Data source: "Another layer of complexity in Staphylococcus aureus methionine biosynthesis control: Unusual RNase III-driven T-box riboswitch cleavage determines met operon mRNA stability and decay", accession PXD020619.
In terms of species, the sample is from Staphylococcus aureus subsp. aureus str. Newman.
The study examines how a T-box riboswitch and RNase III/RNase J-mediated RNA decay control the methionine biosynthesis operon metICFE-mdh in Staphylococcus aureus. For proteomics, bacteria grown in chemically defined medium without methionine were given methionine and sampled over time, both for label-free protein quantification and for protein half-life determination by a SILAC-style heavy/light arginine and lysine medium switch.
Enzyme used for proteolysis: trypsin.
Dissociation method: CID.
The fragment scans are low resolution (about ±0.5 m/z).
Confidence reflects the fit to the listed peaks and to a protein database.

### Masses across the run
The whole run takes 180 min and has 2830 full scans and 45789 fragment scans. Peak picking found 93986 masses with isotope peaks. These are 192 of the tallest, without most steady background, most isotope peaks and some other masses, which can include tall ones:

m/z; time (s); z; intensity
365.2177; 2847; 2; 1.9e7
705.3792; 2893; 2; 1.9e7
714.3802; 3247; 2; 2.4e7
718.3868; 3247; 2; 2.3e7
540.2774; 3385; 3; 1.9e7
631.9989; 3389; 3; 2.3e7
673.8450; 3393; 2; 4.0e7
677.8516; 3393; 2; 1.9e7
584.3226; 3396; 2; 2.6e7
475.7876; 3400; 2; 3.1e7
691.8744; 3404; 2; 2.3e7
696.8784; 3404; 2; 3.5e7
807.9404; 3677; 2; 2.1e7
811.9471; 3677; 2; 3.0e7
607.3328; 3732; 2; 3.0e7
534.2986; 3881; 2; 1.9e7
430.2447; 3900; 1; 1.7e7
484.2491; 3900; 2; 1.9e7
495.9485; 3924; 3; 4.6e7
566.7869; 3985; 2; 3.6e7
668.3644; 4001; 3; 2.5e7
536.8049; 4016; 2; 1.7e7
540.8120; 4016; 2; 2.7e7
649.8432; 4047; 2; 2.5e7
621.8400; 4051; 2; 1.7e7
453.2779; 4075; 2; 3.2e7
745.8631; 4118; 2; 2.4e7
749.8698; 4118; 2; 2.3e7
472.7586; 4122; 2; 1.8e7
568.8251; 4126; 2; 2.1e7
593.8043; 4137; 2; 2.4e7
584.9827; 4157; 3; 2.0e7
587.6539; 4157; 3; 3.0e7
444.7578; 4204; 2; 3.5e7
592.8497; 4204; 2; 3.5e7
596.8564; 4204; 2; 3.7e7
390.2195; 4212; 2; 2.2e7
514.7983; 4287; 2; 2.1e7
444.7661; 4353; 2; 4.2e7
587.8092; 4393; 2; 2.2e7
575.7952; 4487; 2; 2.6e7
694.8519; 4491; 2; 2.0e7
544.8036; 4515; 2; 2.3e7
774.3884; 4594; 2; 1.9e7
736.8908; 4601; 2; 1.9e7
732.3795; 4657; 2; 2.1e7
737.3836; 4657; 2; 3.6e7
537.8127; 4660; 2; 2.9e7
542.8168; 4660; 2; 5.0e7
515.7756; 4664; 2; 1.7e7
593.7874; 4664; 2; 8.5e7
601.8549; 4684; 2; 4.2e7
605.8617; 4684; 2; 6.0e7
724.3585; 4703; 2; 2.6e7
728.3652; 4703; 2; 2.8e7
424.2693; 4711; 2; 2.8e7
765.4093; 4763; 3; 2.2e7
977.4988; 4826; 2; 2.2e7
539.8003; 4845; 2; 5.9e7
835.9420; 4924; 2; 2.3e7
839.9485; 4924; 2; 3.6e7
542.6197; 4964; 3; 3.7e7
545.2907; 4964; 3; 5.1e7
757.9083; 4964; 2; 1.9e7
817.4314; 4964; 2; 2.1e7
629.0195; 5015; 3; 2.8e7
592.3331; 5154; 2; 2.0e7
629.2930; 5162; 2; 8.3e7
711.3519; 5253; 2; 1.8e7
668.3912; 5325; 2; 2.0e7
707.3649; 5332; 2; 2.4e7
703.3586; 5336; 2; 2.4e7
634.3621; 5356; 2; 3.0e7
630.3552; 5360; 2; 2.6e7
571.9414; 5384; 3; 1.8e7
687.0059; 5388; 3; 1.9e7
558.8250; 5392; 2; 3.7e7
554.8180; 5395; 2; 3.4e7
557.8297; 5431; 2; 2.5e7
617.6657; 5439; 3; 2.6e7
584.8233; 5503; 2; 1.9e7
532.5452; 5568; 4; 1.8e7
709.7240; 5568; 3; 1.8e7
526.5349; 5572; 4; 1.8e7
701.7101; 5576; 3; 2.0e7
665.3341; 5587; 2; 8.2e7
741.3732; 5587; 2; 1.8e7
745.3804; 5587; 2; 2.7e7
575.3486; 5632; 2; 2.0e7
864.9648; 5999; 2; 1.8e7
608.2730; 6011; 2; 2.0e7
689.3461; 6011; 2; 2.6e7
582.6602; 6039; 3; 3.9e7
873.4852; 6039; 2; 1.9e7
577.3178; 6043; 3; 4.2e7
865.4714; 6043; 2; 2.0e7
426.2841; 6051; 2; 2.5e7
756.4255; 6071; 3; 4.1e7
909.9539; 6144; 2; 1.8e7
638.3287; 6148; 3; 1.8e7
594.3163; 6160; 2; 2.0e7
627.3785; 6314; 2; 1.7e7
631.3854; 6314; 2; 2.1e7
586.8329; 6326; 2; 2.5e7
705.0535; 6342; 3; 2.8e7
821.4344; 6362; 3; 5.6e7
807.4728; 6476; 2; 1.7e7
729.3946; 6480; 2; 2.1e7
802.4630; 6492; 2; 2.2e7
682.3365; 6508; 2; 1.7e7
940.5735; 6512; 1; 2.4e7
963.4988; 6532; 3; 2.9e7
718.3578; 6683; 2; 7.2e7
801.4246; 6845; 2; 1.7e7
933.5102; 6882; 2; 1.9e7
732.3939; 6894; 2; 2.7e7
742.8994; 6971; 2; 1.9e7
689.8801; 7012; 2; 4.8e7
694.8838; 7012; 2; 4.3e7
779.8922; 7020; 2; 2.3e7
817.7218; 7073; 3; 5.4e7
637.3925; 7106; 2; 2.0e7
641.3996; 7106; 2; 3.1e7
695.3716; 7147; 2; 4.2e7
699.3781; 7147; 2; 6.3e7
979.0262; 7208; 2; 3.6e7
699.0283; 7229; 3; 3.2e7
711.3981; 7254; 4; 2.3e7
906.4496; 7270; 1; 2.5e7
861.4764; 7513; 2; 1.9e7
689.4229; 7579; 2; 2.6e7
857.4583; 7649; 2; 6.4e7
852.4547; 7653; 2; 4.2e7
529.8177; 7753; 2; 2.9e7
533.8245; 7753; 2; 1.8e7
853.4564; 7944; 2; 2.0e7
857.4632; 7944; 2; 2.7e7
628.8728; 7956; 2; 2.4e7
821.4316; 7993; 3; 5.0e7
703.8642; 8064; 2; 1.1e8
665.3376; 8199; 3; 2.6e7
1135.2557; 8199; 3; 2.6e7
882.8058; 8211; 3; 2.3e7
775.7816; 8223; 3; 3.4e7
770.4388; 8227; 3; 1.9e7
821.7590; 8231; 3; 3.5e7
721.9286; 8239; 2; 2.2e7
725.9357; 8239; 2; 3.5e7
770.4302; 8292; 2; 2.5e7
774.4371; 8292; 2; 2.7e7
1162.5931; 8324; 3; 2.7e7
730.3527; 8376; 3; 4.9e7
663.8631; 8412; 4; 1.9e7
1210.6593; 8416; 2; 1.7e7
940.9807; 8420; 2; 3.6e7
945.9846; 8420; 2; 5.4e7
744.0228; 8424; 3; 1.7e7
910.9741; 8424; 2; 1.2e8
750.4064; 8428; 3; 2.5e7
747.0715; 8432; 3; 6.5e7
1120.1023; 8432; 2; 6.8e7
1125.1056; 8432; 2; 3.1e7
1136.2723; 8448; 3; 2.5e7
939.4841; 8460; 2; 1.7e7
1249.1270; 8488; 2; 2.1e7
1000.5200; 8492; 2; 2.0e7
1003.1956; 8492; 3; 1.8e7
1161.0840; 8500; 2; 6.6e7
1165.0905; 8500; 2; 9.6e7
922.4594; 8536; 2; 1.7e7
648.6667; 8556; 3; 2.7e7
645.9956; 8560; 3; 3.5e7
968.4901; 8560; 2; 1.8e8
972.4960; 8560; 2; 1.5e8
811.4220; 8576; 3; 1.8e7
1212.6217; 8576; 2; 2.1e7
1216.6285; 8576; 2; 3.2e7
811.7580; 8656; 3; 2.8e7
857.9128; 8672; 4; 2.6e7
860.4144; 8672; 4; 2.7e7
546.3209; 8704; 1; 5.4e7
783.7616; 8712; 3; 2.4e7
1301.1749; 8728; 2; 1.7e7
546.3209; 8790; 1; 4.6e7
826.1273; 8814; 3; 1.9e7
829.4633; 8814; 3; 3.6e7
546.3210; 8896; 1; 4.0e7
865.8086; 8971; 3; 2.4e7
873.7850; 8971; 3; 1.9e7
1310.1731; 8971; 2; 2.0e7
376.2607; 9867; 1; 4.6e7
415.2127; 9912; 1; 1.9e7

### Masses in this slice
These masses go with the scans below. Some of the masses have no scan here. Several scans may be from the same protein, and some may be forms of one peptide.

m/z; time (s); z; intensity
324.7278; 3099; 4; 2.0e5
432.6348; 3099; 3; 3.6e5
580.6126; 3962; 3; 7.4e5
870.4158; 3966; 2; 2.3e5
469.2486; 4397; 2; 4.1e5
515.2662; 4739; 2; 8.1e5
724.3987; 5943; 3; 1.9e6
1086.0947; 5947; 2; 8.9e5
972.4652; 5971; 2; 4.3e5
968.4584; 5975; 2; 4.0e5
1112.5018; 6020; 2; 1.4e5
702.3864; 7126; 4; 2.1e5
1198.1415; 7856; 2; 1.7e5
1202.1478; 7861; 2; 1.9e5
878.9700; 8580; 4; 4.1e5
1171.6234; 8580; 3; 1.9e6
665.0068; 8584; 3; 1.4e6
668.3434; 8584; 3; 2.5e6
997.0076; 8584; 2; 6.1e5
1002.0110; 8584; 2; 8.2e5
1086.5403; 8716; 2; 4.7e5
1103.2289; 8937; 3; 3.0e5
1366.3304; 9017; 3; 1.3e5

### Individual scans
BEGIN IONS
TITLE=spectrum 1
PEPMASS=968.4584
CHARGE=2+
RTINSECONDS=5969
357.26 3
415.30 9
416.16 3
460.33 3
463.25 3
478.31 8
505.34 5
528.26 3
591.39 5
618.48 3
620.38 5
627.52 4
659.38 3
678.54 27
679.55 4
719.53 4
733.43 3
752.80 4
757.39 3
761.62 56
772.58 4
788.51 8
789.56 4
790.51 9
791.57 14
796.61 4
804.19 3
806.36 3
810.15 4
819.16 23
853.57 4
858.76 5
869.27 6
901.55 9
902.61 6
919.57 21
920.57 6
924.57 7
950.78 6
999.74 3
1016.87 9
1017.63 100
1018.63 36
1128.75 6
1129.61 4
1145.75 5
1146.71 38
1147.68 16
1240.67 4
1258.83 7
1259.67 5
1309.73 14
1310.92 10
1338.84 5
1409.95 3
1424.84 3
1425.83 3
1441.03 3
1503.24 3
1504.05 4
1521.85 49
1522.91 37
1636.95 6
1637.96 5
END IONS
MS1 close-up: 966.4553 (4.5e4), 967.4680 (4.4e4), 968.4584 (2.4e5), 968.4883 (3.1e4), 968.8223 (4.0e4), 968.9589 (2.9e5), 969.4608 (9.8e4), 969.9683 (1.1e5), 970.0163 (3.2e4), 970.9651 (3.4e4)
Ranked matches:
1. ISVDPDYEPEISIEDSK (almost certain)
Protein: Oligopeptidase F (pepF, A0A0H3KGB8)
Ions assigned:
415.30 b4
416.16 b4 isotope
460.33 y4-H2O
478.31 y4
591.39 y5
627.52 b6
678.54 y6
679.55 y6 isotope
761.62 y13++
772.58 b7-H2O
790.51 b7
791.57 y7
819.16 y14++
901.55 b8-H2O
919.57 b8
999.74 y9-H2O
1017.63 y9
1018.63 y9 isotope
1128.75 y10-H2O
1145.75 b10
1146.71 y10
1147.68 y10 isotope
1240.67 b11-H2O
1258.83 b11
1259.67 b11 isotope
1309.73 y11
1310.92 y11 isotope
1424.84 y12
1425.83 y12 isotope
1521.85 y13
1522.91 y13 isotope
1636.95 y14
1637.96 y14 isotope

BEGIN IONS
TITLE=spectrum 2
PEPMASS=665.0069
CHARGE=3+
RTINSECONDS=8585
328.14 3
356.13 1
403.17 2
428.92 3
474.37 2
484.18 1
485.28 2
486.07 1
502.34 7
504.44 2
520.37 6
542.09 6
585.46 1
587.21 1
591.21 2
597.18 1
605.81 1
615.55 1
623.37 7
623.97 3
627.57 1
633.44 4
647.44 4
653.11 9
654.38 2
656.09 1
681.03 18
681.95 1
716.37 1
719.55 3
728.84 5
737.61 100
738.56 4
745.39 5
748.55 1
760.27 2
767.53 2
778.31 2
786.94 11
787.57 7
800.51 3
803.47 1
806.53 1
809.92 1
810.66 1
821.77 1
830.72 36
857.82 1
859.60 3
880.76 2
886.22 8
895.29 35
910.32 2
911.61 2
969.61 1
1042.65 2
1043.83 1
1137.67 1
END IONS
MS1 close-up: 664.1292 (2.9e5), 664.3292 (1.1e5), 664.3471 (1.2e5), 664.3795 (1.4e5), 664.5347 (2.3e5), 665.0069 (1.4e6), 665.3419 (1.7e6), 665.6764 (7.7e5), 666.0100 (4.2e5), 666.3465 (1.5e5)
Ranked matches:
1. GFESVIDYLLHSQEVTR (almost certain)
Protein: Oligopeptidase F (pepF, A0A0H3KGB8)
Ions assigned:
428.92 y7++
485.28 y8++
502.34 b5-H2O
504.44 y4
520.37 b5
542.09 y9++
623.37 y10++
633.44 b6
681.03 y11++
719.55 y6
737.61 y12++
745.39 b13++
786.94 y13++
830.72 y14++
859.60 b15++
886.22 y15-H2O++
895.29 y15++
910.32 b16++
911.61 b8

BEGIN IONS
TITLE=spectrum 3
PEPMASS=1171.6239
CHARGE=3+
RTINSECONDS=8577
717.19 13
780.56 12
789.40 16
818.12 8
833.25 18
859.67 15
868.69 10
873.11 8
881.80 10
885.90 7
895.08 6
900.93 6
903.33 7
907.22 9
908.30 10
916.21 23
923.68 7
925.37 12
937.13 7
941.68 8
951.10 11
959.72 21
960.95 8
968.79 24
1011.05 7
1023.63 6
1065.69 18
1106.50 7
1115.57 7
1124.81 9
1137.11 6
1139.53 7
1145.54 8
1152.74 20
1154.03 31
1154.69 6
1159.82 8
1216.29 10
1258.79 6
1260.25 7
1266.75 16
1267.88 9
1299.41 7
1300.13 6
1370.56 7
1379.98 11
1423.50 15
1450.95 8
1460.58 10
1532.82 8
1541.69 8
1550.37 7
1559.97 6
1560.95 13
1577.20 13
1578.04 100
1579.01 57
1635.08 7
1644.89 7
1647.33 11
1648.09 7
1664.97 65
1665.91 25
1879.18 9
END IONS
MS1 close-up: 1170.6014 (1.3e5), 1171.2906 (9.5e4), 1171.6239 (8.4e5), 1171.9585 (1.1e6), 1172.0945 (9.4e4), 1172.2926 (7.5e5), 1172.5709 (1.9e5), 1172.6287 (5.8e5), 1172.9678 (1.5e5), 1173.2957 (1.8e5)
Ranked matches:
1. QK(+8)PFQLSASVEQVLATLSPTLNSPYDLYGTTK(+8) (highly likely)
Protein: Oligopeptidase F (pepF, A0A0H3KGB8)
Ions assigned:
818.12 b15++
833.25 y15++
859.67 b16-H2O++
868.69 b16++
916.21 b17-H2O++
925.37 b17++
959.72 b18-H2O++
968.79 b18++
1065.69 y9
1152.74 y10
1266.75 y11
1267.88 y11 isotope
1379.98 y12
1450.95 b13
1541.69 b28-H2O++
1550.37 b28++
1559.97 y14-H2O
1560.95 y14-NH3
1578.04 y14
1635.08 b15
1664.97 y15
1665.91 y15 isotope
1879.18 y17

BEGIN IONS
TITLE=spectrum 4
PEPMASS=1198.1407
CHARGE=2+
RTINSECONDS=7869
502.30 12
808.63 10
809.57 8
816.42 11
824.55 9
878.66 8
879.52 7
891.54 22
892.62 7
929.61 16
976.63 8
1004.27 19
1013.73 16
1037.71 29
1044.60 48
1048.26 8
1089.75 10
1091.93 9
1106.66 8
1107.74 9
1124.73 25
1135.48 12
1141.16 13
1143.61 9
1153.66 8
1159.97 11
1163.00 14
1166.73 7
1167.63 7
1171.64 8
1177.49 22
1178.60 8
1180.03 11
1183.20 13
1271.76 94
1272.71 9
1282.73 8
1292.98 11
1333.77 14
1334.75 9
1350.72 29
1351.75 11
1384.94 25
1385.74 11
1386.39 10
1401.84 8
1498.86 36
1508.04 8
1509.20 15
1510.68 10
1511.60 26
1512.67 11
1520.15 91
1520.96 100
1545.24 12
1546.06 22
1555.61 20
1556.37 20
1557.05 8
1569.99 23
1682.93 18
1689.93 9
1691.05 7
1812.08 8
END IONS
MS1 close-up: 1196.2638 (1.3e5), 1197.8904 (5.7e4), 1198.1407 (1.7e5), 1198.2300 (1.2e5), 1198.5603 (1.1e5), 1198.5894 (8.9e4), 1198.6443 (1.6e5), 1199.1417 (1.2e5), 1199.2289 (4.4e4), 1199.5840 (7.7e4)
Ranked matches:
1. GGSVSPVELANIAGVDITTEQPLK (almost certain)
Protein: Oligopeptidase F (pepF, A0A0H3KGB8)
Ions assigned:
808.63 b9-H2O
816.42 y7
929.61 y8
1044.60 y9
1048.26 y20++
1106.66 b12-H2O
1124.73 b12
1141.16 y22++
1143.61 y10
1271.76 y12
1272.71 y12 isotope
1333.77 b15-H2O
1384.94 y13
1498.86 y14
1569.99 y15
1682.93 y16
1812.08 y17

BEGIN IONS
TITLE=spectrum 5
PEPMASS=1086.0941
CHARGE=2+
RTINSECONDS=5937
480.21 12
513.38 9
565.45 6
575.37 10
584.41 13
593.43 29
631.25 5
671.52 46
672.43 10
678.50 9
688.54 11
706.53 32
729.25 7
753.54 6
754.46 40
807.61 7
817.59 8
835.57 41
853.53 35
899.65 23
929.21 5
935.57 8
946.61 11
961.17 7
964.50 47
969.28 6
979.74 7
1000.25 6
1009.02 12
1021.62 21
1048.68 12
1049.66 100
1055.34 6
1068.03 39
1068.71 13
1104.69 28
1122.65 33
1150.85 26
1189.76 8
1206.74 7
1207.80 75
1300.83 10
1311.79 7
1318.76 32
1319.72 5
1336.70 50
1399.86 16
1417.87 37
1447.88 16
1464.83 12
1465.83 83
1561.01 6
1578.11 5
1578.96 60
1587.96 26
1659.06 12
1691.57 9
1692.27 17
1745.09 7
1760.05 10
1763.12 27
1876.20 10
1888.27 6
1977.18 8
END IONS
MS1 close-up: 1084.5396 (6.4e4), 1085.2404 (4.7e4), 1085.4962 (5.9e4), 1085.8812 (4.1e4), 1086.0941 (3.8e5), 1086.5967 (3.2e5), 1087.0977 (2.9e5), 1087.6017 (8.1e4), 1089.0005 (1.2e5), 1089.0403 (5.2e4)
Ranked matches:
1. HGTIALIEEGTPVVGLATQEK(+8) (almost certain)
Protein: a variant or close relative of Glutamine--fructose-6-phosphate aminotransferase [isomerizing] (glmS, P64227)
Ions assigned:
480.21 b5
513.38 y4
565.45 a6
575.37 b6-H2O
584.41 y5
593.43 b6
678.50 a7
688.54 b7-H2O
706.53 b7
754.46 y7
807.61 a8
817.59 b8-H2O
835.57 b8
853.53 y8
935.57 y9-NH3
946.61 b9-H2O
964.50 b9
1021.62 b10
1049.66 y10
1104.69 b11-H2O
1122.65 b11
1150.85 y11
1189.76 y12-H2O
1207.80 y12
1300.83 b13-H2O
1318.76 b13
1336.70 y13
1399.86 b14-H2O
1417.87 b14
1447.88 y14-H2O
1465.83 y14
1561.01 y15-H2O
1578.96 y15
1587.96 b16
1659.06 b17
1745.09 y17-H2O
1760.05 b18
1763.12 y17
1876.20 y18
1888.27 b19
1977.18 y19

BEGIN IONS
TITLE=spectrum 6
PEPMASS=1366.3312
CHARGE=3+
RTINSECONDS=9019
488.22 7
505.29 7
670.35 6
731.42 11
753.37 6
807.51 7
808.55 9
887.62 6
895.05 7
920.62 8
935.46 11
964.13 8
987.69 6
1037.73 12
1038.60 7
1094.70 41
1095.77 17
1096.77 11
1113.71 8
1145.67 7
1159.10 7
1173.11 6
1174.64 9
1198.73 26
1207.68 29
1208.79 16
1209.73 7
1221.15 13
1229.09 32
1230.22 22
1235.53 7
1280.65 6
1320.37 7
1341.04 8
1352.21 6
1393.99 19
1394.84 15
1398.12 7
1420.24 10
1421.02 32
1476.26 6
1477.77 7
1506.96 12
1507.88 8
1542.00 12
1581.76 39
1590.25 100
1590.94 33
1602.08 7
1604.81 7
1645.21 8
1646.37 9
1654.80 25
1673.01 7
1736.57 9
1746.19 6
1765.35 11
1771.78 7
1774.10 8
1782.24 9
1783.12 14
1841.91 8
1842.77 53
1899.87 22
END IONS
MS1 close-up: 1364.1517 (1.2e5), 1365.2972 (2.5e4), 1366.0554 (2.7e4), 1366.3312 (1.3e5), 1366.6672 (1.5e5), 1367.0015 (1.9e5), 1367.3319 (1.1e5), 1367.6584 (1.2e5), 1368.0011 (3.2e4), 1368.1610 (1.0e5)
Ranked matches:
1. ISVDPDYEPEISIEDSK(+8)NYIFGALSVLGDDYTNMLR(+10) (highly likely)
Protein: Oligopeptidase F (pepF, A0A0H3KGB8)
Ions assigned:
807.51 y6
1037.73 y8
1038.60 y8 isotope
1094.70 y9
1095.77 y9 isotope
1145.67 b10
1207.68 y10
1208.79 y10 isotope
1320.37 y23++
1393.99 y12
1394.84 y12 isotope
1420.24 y25++
1506.96 y13
1507.88 y13 isotope
1590.25 y28++
1654.80 y29++
1782.24 y16
1899.87 y33++

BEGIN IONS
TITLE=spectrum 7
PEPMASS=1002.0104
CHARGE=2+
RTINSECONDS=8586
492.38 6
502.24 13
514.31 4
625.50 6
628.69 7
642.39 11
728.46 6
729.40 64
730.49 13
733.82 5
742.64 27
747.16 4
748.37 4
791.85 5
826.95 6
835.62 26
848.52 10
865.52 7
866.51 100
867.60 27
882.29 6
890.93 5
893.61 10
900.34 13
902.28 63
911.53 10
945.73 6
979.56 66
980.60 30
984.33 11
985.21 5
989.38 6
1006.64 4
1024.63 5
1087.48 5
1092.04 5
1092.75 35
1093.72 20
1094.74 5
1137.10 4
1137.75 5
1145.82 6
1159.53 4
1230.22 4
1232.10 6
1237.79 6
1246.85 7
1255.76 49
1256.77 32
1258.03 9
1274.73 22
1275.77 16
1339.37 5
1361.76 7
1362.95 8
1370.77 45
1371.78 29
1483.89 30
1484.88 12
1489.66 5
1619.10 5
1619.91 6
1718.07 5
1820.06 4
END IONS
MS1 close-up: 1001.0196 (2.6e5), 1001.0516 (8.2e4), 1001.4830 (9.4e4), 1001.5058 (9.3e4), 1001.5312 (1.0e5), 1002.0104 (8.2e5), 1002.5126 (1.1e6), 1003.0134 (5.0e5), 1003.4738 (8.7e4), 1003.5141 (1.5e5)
Against scan 2, this peptide measures about 10.01 Da heavier. The peaks in common include that scan's b8. Moved by the same mass, divided by the ion's charge: that scan's y4 to 514.31, y6 to 729.40, y12++ to 742.64, y14++ to 835.62, y15++ to 900.34.
Ranked matches:
1. GFESVIDYLLHSQEVTR(+10) (almost certain)
Protein: Oligopeptidase F (pepF, A0A0H3KGB8)
Ions assigned:
492.38 a5
502.24 b5-H2O
514.31 y4
625.50 y5-NH3
642.39 y5
729.40 y6
742.64 y12++
835.62 y14++
848.52 y7-H2O
866.51 y7
867.60 y7 isotope
893.61 b8-H2O
900.34 y15++
911.53 b8
979.56 y8
980.60 y8 isotope
1006.64 b9-H2O
1024.63 b9
1092.75 y9
1093.72 y9 isotope
1137.75 b10
1237.79 y10-H2O
1255.76 y10
1256.77 y10 isotope
1274.73 b11
1275.77 b11 isotope
1361.76 b12
1362.95 b12 isotope
1370.77 y11
1371.78 y11 isotope
1483.89 y12
1484.88 y12 isotope
1489.66 b13

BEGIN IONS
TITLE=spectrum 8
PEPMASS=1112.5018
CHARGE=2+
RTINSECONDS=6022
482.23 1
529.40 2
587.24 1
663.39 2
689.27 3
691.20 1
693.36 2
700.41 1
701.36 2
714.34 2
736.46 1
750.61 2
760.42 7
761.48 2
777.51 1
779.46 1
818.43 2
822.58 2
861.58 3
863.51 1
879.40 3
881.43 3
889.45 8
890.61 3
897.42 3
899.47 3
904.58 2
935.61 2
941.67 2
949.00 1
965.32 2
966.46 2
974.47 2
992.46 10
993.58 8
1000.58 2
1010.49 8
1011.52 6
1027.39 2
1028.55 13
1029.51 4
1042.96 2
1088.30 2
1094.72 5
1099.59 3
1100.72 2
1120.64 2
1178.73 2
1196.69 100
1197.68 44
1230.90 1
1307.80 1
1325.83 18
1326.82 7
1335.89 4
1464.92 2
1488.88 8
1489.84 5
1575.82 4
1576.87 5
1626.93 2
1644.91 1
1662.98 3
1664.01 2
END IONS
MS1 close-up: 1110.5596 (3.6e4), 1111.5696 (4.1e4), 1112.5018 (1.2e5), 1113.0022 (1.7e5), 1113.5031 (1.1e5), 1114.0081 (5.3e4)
Ranked matches:
1. MSELTSSYEPPIEAC(cam)GTWR(+10) (almost certain)
Protein: Iron-sulfur cluster repair protein ScdA (scdA, A6QDN3)
Ions assigned:
529.40 y4
689.27 y5
760.42 y6
761.48 y6 isotope
881.43 b8-H2O
889.45 y7
890.61 y7 isotope
899.47 b8
1010.49 b9-H2O
1028.55 b9
1029.51 b9 isotope
1099.59 y9
1100.72 y9 isotope
1178.73 y10-H2O
1196.69 y10
1197.68 y10 isotope
1325.83 y11
1326.82 y11 isotope
1335.89 b12
1464.92 b13
1488.88 y12
1489.84 y12 isotope
1575.82 y13
1576.87 y13 isotope
1662.98 y14
1664.01 y14 isotope

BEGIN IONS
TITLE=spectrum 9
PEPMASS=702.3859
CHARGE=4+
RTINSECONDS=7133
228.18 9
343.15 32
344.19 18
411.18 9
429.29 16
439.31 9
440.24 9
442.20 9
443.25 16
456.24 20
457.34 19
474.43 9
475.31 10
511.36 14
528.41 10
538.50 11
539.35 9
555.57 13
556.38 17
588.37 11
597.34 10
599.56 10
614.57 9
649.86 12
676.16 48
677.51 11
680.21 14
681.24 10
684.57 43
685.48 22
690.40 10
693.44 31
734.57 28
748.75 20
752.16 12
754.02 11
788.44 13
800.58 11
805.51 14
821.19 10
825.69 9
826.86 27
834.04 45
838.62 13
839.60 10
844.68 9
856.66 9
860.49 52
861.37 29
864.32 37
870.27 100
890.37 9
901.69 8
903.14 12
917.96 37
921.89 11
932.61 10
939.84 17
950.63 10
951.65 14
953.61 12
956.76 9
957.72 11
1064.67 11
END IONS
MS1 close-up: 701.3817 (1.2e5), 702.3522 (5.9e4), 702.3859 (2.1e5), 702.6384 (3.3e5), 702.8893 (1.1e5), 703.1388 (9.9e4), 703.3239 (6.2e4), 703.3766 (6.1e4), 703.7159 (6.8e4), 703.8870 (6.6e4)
Ranked matches:
1. VVSLLHGSYALGLLDAEDK(+8)DTIYVAK(+8) (about even)
Protein: Glutamine--fructose-6-phosphate aminotransferase [isomerizing] (glmS, P64227), if the peptide is right
Ions assigned:
599.56 b12++ or y10++
805.51 y14++ or b16++
834.04 y15++
870.27 b17++ or y24+++
953.61 y8

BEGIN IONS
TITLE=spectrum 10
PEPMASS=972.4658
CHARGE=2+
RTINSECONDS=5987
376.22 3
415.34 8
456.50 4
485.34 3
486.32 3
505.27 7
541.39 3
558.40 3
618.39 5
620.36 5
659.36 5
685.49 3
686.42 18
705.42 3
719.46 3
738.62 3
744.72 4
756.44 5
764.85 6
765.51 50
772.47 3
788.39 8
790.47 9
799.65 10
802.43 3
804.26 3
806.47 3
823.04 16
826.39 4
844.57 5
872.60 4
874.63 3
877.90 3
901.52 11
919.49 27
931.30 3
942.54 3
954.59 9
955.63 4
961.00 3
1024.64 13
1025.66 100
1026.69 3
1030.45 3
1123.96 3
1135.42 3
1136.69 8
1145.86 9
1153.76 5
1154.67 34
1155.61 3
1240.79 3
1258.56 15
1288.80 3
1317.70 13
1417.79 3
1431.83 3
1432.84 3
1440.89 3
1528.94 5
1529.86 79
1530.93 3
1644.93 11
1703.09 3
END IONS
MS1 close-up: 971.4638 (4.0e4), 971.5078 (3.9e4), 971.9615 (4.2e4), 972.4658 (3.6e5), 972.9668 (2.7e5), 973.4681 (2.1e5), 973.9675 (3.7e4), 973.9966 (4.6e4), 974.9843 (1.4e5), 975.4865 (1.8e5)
Relative to scan 1, this peptide measures about 8.01 Da heavier. Shared peaks include scan 1's b4, b7, b8 and b11. Shifted by that mass: scan 1's y4 to 486.32, y6 to 686.42, y7 to 799.65, y9 to 1025.66, y10 to 1154.67.
Ranked matches:
1. ISVDPDYEPEISIEDSK(+8) (almost certain)
Protein: Oligopeptidase F (pepF, A0A0H3KGB8)
Ions assigned:
415.34 b4
486.32 y4
686.42 y6
765.51 y13++
772.47 b7-H2O
790.47 b7
799.65 y7
823.04 y14++
872.60 y15++
901.52 b8-H2O
919.49 b8
1025.66 y9
1026.69 y9 isotope
1136.69 y10-H2O
1154.67 y10
1155.61 y10 isotope
1240.79 b11-H2O
1258.56 b11
1317.70 y11
1440.89 b13-H2O
1529.86 y13
1530.93 y13 isotope
1644.93 y14

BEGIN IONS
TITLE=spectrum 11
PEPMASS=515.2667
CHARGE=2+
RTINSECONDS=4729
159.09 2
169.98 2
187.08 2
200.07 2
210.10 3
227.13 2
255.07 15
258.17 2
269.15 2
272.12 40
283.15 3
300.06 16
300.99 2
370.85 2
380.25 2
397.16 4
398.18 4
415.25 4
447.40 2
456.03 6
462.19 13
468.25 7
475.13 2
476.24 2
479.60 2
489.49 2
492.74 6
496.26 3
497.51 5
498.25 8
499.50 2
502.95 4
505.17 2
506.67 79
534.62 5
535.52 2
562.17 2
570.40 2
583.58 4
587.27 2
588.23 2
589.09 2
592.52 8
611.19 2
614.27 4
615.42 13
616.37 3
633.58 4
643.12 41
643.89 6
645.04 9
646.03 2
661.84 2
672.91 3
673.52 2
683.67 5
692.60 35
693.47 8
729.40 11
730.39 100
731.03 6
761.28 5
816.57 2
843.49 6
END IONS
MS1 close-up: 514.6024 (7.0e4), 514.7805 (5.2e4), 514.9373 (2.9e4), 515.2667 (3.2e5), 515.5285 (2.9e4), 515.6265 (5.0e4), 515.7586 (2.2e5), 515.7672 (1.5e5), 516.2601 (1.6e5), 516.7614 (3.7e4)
Ranked matches:
1. WIDFAQNK(+8) (almost certain)
Protein: Oligopeptidase F (pepF, A0A0H3KGB8)
Ions assigned:
269.15 y2
272.12 a2
300.06 b2
380.25 y3-NH3
415.25 b3
468.25 y4
506.67 p-H2O++
615.42 y5
616.37 y5 isotope
730.39 y6
761.28 b6
843.49 y7

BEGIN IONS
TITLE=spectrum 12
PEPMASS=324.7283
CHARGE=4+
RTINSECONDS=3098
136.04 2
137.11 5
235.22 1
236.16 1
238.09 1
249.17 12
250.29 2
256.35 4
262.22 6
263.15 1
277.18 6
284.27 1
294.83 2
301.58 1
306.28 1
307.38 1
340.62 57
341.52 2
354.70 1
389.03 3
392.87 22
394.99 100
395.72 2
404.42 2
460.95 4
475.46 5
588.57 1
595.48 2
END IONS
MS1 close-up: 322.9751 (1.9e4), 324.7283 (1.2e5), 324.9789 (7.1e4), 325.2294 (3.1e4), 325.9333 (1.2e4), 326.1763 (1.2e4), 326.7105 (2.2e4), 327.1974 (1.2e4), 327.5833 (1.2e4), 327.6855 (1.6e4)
Ranked matches:
1. LYVK(+8)PVLALK(+8)K(+8) (almost certain)
Protein: Phosphoribosylformylglycinamidine cyclo-ligase (purM, A6QFS9)
Ions assigned:
136.04 immonium Y
137.11 y1-H2O
249.17 a2
277.18 b2
340.62 y9+++
392.87 y7++
394.99 y10+++
404.42 y3
460.95 y8++
475.46 y4

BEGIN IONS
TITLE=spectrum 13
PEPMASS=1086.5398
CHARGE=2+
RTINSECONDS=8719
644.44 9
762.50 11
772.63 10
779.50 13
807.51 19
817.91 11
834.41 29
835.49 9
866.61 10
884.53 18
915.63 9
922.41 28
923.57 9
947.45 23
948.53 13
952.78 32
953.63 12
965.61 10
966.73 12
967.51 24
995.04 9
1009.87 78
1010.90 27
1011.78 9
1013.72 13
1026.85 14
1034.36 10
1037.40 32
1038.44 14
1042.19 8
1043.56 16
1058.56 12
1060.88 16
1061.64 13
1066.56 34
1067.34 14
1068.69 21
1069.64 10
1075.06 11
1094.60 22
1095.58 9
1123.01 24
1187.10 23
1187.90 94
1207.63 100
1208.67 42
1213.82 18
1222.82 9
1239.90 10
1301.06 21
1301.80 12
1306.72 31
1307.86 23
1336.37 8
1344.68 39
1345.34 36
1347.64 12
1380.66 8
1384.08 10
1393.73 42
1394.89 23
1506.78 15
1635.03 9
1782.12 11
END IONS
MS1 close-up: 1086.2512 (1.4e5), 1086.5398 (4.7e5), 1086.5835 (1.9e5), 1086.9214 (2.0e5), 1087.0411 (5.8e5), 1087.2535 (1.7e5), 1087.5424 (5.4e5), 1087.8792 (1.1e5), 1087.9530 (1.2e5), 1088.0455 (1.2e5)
Relative to scan 6, this peptide measures about 1924.91 Da lighter. The peaks in common include that scan's y6, y8, y9, y10, y12 and y13.
Ranked matches:
1. NYIFGALSVLGDDYTNMLR(+10) (almost certain)
Protein: Oligopeptidase F (pepF, A0A0H3KGB8)
Ions assigned:
644.44 y5
762.50 b7-NH3
779.50 b7
807.51 y6
866.61 b8
922.41 y7
923.57 y7 isotope
965.61 b9
1037.40 y8
1038.44 y8 isotope
1094.60 y9
1095.58 y9 isotope
1207.63 y10
1208.67 y10 isotope
1306.72 y11
1307.86 y11 isotope
1347.64 b13-H2O
1393.73 y12
1394.89 y12 isotope
1506.78 y13

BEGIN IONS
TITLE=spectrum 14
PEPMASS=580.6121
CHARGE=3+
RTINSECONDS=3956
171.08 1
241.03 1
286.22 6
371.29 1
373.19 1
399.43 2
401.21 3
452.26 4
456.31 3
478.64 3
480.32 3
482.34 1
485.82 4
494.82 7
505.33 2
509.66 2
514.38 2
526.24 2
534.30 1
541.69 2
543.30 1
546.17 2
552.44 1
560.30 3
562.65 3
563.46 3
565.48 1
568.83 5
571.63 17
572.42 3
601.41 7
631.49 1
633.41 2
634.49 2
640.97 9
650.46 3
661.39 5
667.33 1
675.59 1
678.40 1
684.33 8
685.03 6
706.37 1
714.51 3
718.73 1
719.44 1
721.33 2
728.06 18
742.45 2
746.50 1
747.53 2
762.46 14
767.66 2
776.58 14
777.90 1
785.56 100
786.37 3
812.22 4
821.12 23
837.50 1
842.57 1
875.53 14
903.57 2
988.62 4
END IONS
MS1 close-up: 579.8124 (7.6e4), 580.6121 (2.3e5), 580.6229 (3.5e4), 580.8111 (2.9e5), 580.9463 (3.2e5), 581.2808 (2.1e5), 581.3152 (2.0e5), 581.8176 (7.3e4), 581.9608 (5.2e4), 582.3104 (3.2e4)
Ranked matches:
1. VADSSDFDGPVGIGHTR(+10) (almost certain)
Protein: Glutamine--fructose-6-phosphate aminotransferase [isomerizing] (glmS, P64227)
Ions assigned:
452.26 y9++
480.32 y4
640.97 y12++
684.33 y13++
728.06 y14++ or b15++
776.58 y15-H2O++
785.56 y15++
821.12 y16++
903.57 y9

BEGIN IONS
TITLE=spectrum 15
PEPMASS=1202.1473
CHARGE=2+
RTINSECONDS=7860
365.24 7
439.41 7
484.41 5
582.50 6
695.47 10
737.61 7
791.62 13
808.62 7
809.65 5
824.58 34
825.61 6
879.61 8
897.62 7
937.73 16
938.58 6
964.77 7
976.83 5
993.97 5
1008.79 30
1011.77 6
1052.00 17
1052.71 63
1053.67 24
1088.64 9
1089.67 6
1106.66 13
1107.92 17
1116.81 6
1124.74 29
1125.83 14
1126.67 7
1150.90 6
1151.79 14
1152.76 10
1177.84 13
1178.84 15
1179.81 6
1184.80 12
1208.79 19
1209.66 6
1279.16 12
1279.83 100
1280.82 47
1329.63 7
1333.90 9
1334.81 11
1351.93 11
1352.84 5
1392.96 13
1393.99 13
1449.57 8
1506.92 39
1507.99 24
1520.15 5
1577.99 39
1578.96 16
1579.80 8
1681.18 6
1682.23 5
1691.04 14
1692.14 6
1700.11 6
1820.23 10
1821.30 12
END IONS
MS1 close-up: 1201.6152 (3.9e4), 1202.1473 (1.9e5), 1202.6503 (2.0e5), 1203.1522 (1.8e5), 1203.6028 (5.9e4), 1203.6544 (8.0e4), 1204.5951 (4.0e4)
Against scan 4, this peptide measures about 8.01 Da heavier. The peaks in common include scan 4's b12. Shifted by that mass: scan 4's y7 to 824.58, y8 to 937.73, y9 to 1052.71, y10 to 1151.79, y12 to 1279.83.
Ranked matches:
1. GGSVSPVELANIAGVDITTEQPLK(+8) (almost certain)
Protein: Oligopeptidase F (pepF, A0A0H3KGB8)
Ions assigned:
365.24 y3
695.47 b8-H2O
808.62 b9-H2O
824.58 y7
825.61 y7 isotope
879.61 b10-H2O
897.62 b10
937.73 y8
938.58 y8 isotope
1008.79 y19++
1011.77 b11
1052.71 y9
1053.67 y9 isotope
1106.66 b12-H2O
1124.74 b12
1125.83 b12 isotope
1151.79 y10
1152.76 y10 isotope
1177.84 b13-H2O
1208.79 y11
1209.66 y11 isotope
1279.83 y12
1280.82 y12 isotope
1333.90 b15-H2O
1334.81 b15-NH3
1351.93 b15
1352.84 b15 isotope
1392.96 y13
1393.99 y13 isotope
1506.92 y14
1507.99 y14 isotope
1577.99 y15
1578.96 y15 isotope
1681.18 b18
1682.23 b18 isotope
1691.04 y16
1692.14 y16 isotope
1820.23 y17
1821.30 y17 isotope

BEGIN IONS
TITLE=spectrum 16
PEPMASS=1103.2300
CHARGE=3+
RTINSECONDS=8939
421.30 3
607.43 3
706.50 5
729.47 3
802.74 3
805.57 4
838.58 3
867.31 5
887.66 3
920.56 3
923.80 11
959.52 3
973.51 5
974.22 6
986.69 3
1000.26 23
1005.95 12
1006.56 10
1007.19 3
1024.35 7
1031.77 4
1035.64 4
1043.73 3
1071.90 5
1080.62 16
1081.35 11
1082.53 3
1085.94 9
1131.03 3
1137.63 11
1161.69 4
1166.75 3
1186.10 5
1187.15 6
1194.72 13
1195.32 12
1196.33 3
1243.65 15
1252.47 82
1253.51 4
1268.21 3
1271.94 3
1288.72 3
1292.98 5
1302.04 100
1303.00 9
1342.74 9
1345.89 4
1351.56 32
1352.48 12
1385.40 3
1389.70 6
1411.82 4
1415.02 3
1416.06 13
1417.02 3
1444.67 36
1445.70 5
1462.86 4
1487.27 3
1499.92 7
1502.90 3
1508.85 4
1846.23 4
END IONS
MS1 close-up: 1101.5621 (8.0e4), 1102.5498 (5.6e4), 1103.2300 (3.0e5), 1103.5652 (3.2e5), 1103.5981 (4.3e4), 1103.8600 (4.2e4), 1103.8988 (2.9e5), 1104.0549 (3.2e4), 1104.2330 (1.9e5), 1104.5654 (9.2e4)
Ranked matches:
1. YEQGEVVDDINTVIDDLVSDHIATGELLVK(+8) (almost certain)
Protein: Iron-sulfur cluster repair protein ScdA (scdA, A6QDN3)
Ions assigned:
421.30 b3
607.43 b5
706.50 b6
805.57 b7
838.58 y8
867.31 y16++
920.56 b8
923.80 y17++
1005.95 y28+++
1080.62 y20++
1194.72 y22++
1243.65 y23-NH3++ or y23-H2O++
1252.47 y23++
1302.04 y24++
1351.56 y25++
1389.70 y13
1416.06 y26++
1444.67 y27++ or b13-H2O
1502.90 y14

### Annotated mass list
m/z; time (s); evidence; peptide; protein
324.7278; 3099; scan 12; LYVK(+8)PVLALK(+8)K(+8); purM
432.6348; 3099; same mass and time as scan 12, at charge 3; LYVK(+8)PVLALK(+8)K(+8); purM
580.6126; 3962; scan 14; VADSSDFDGPVGIGHTR(+10); glmS
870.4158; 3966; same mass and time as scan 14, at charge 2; VADSSDFDGPVGIGHTR(+10); glmS
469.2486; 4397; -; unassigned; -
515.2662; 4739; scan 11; WIDFAQNK(+8); pepF
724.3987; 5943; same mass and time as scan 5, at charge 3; HGTIALIEEGTPVVGLATQEK(+8); a variant or close relative of glmS
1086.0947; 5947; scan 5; HGTIALIEEGTPVVGLATQEK(+8); a variant or close relative of glmS
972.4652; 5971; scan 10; ISVDPDYEPEISIEDSK(+8); pepF
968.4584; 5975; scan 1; ISVDPDYEPEISIEDSK; pepF
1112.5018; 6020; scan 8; MSELTSSYEPPIEAC(cam)GTWR(+10); scdA
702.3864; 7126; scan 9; VVSLLHGSYALGLLDAEDK(+8)DTIYVAK(+8) (uncertain); glmS, if the peptide is right
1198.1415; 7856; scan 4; GGSVSPVELANIAGVDITTEQPLK; pepF
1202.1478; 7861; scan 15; GGSVSPVELANIAGVDITTEQPLK(+8); pepF
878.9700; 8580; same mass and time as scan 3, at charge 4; QK(+8)PFQLSASVEQVLATLSPTLNSPYDLYGTTK(+8); pepF
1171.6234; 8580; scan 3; QK(+8)PFQLSASVEQVLATLSPTLNSPYDLYGTTK(+8); pepF
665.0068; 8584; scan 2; GFESVIDYLLHSQEVTR; pepF
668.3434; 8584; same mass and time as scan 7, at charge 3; GFESVIDYLLHSQEVTR(+10); pepF
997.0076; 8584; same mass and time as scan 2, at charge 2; GFESVIDYLLHSQEVTR; pepF
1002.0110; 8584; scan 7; GFESVIDYLLHSQEVTR(+10); pepF
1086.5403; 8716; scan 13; NYIFGALSVLGDDYTNMLR(+10); pepF
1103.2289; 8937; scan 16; YEQGEVVDDINTVIDDLVSDHIATGELLVK(+8); scdA
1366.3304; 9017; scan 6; ISVDPDYEPEISIEDSK(+8)NYIFGALSVLGDDYTNMLR(+10); pepF

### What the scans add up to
- Scans 1, 2, 3, 4, 6, 7, 10, 11, 13 and 15: 7 peptides of Oligopeptidase F (pepF, A0A0H3KGB8). These scans cover residues 143-174, 247-263, 304-339, 346-353 and 556-579 of its 604 residues.
- Scans 5 and 14: 2 peptides of Glutamine--fructose-6-phosphate aminotransferase [isomerizing] (glmS, P64227) or of its close relatives. Scan 9 may belong here too.
- Scans 8 and 16: 2 peptides of Iron-sulfur cluster repair protein ScdA (scdA, A6QDN3). These scans cover residues 147-195 of its 224 residues.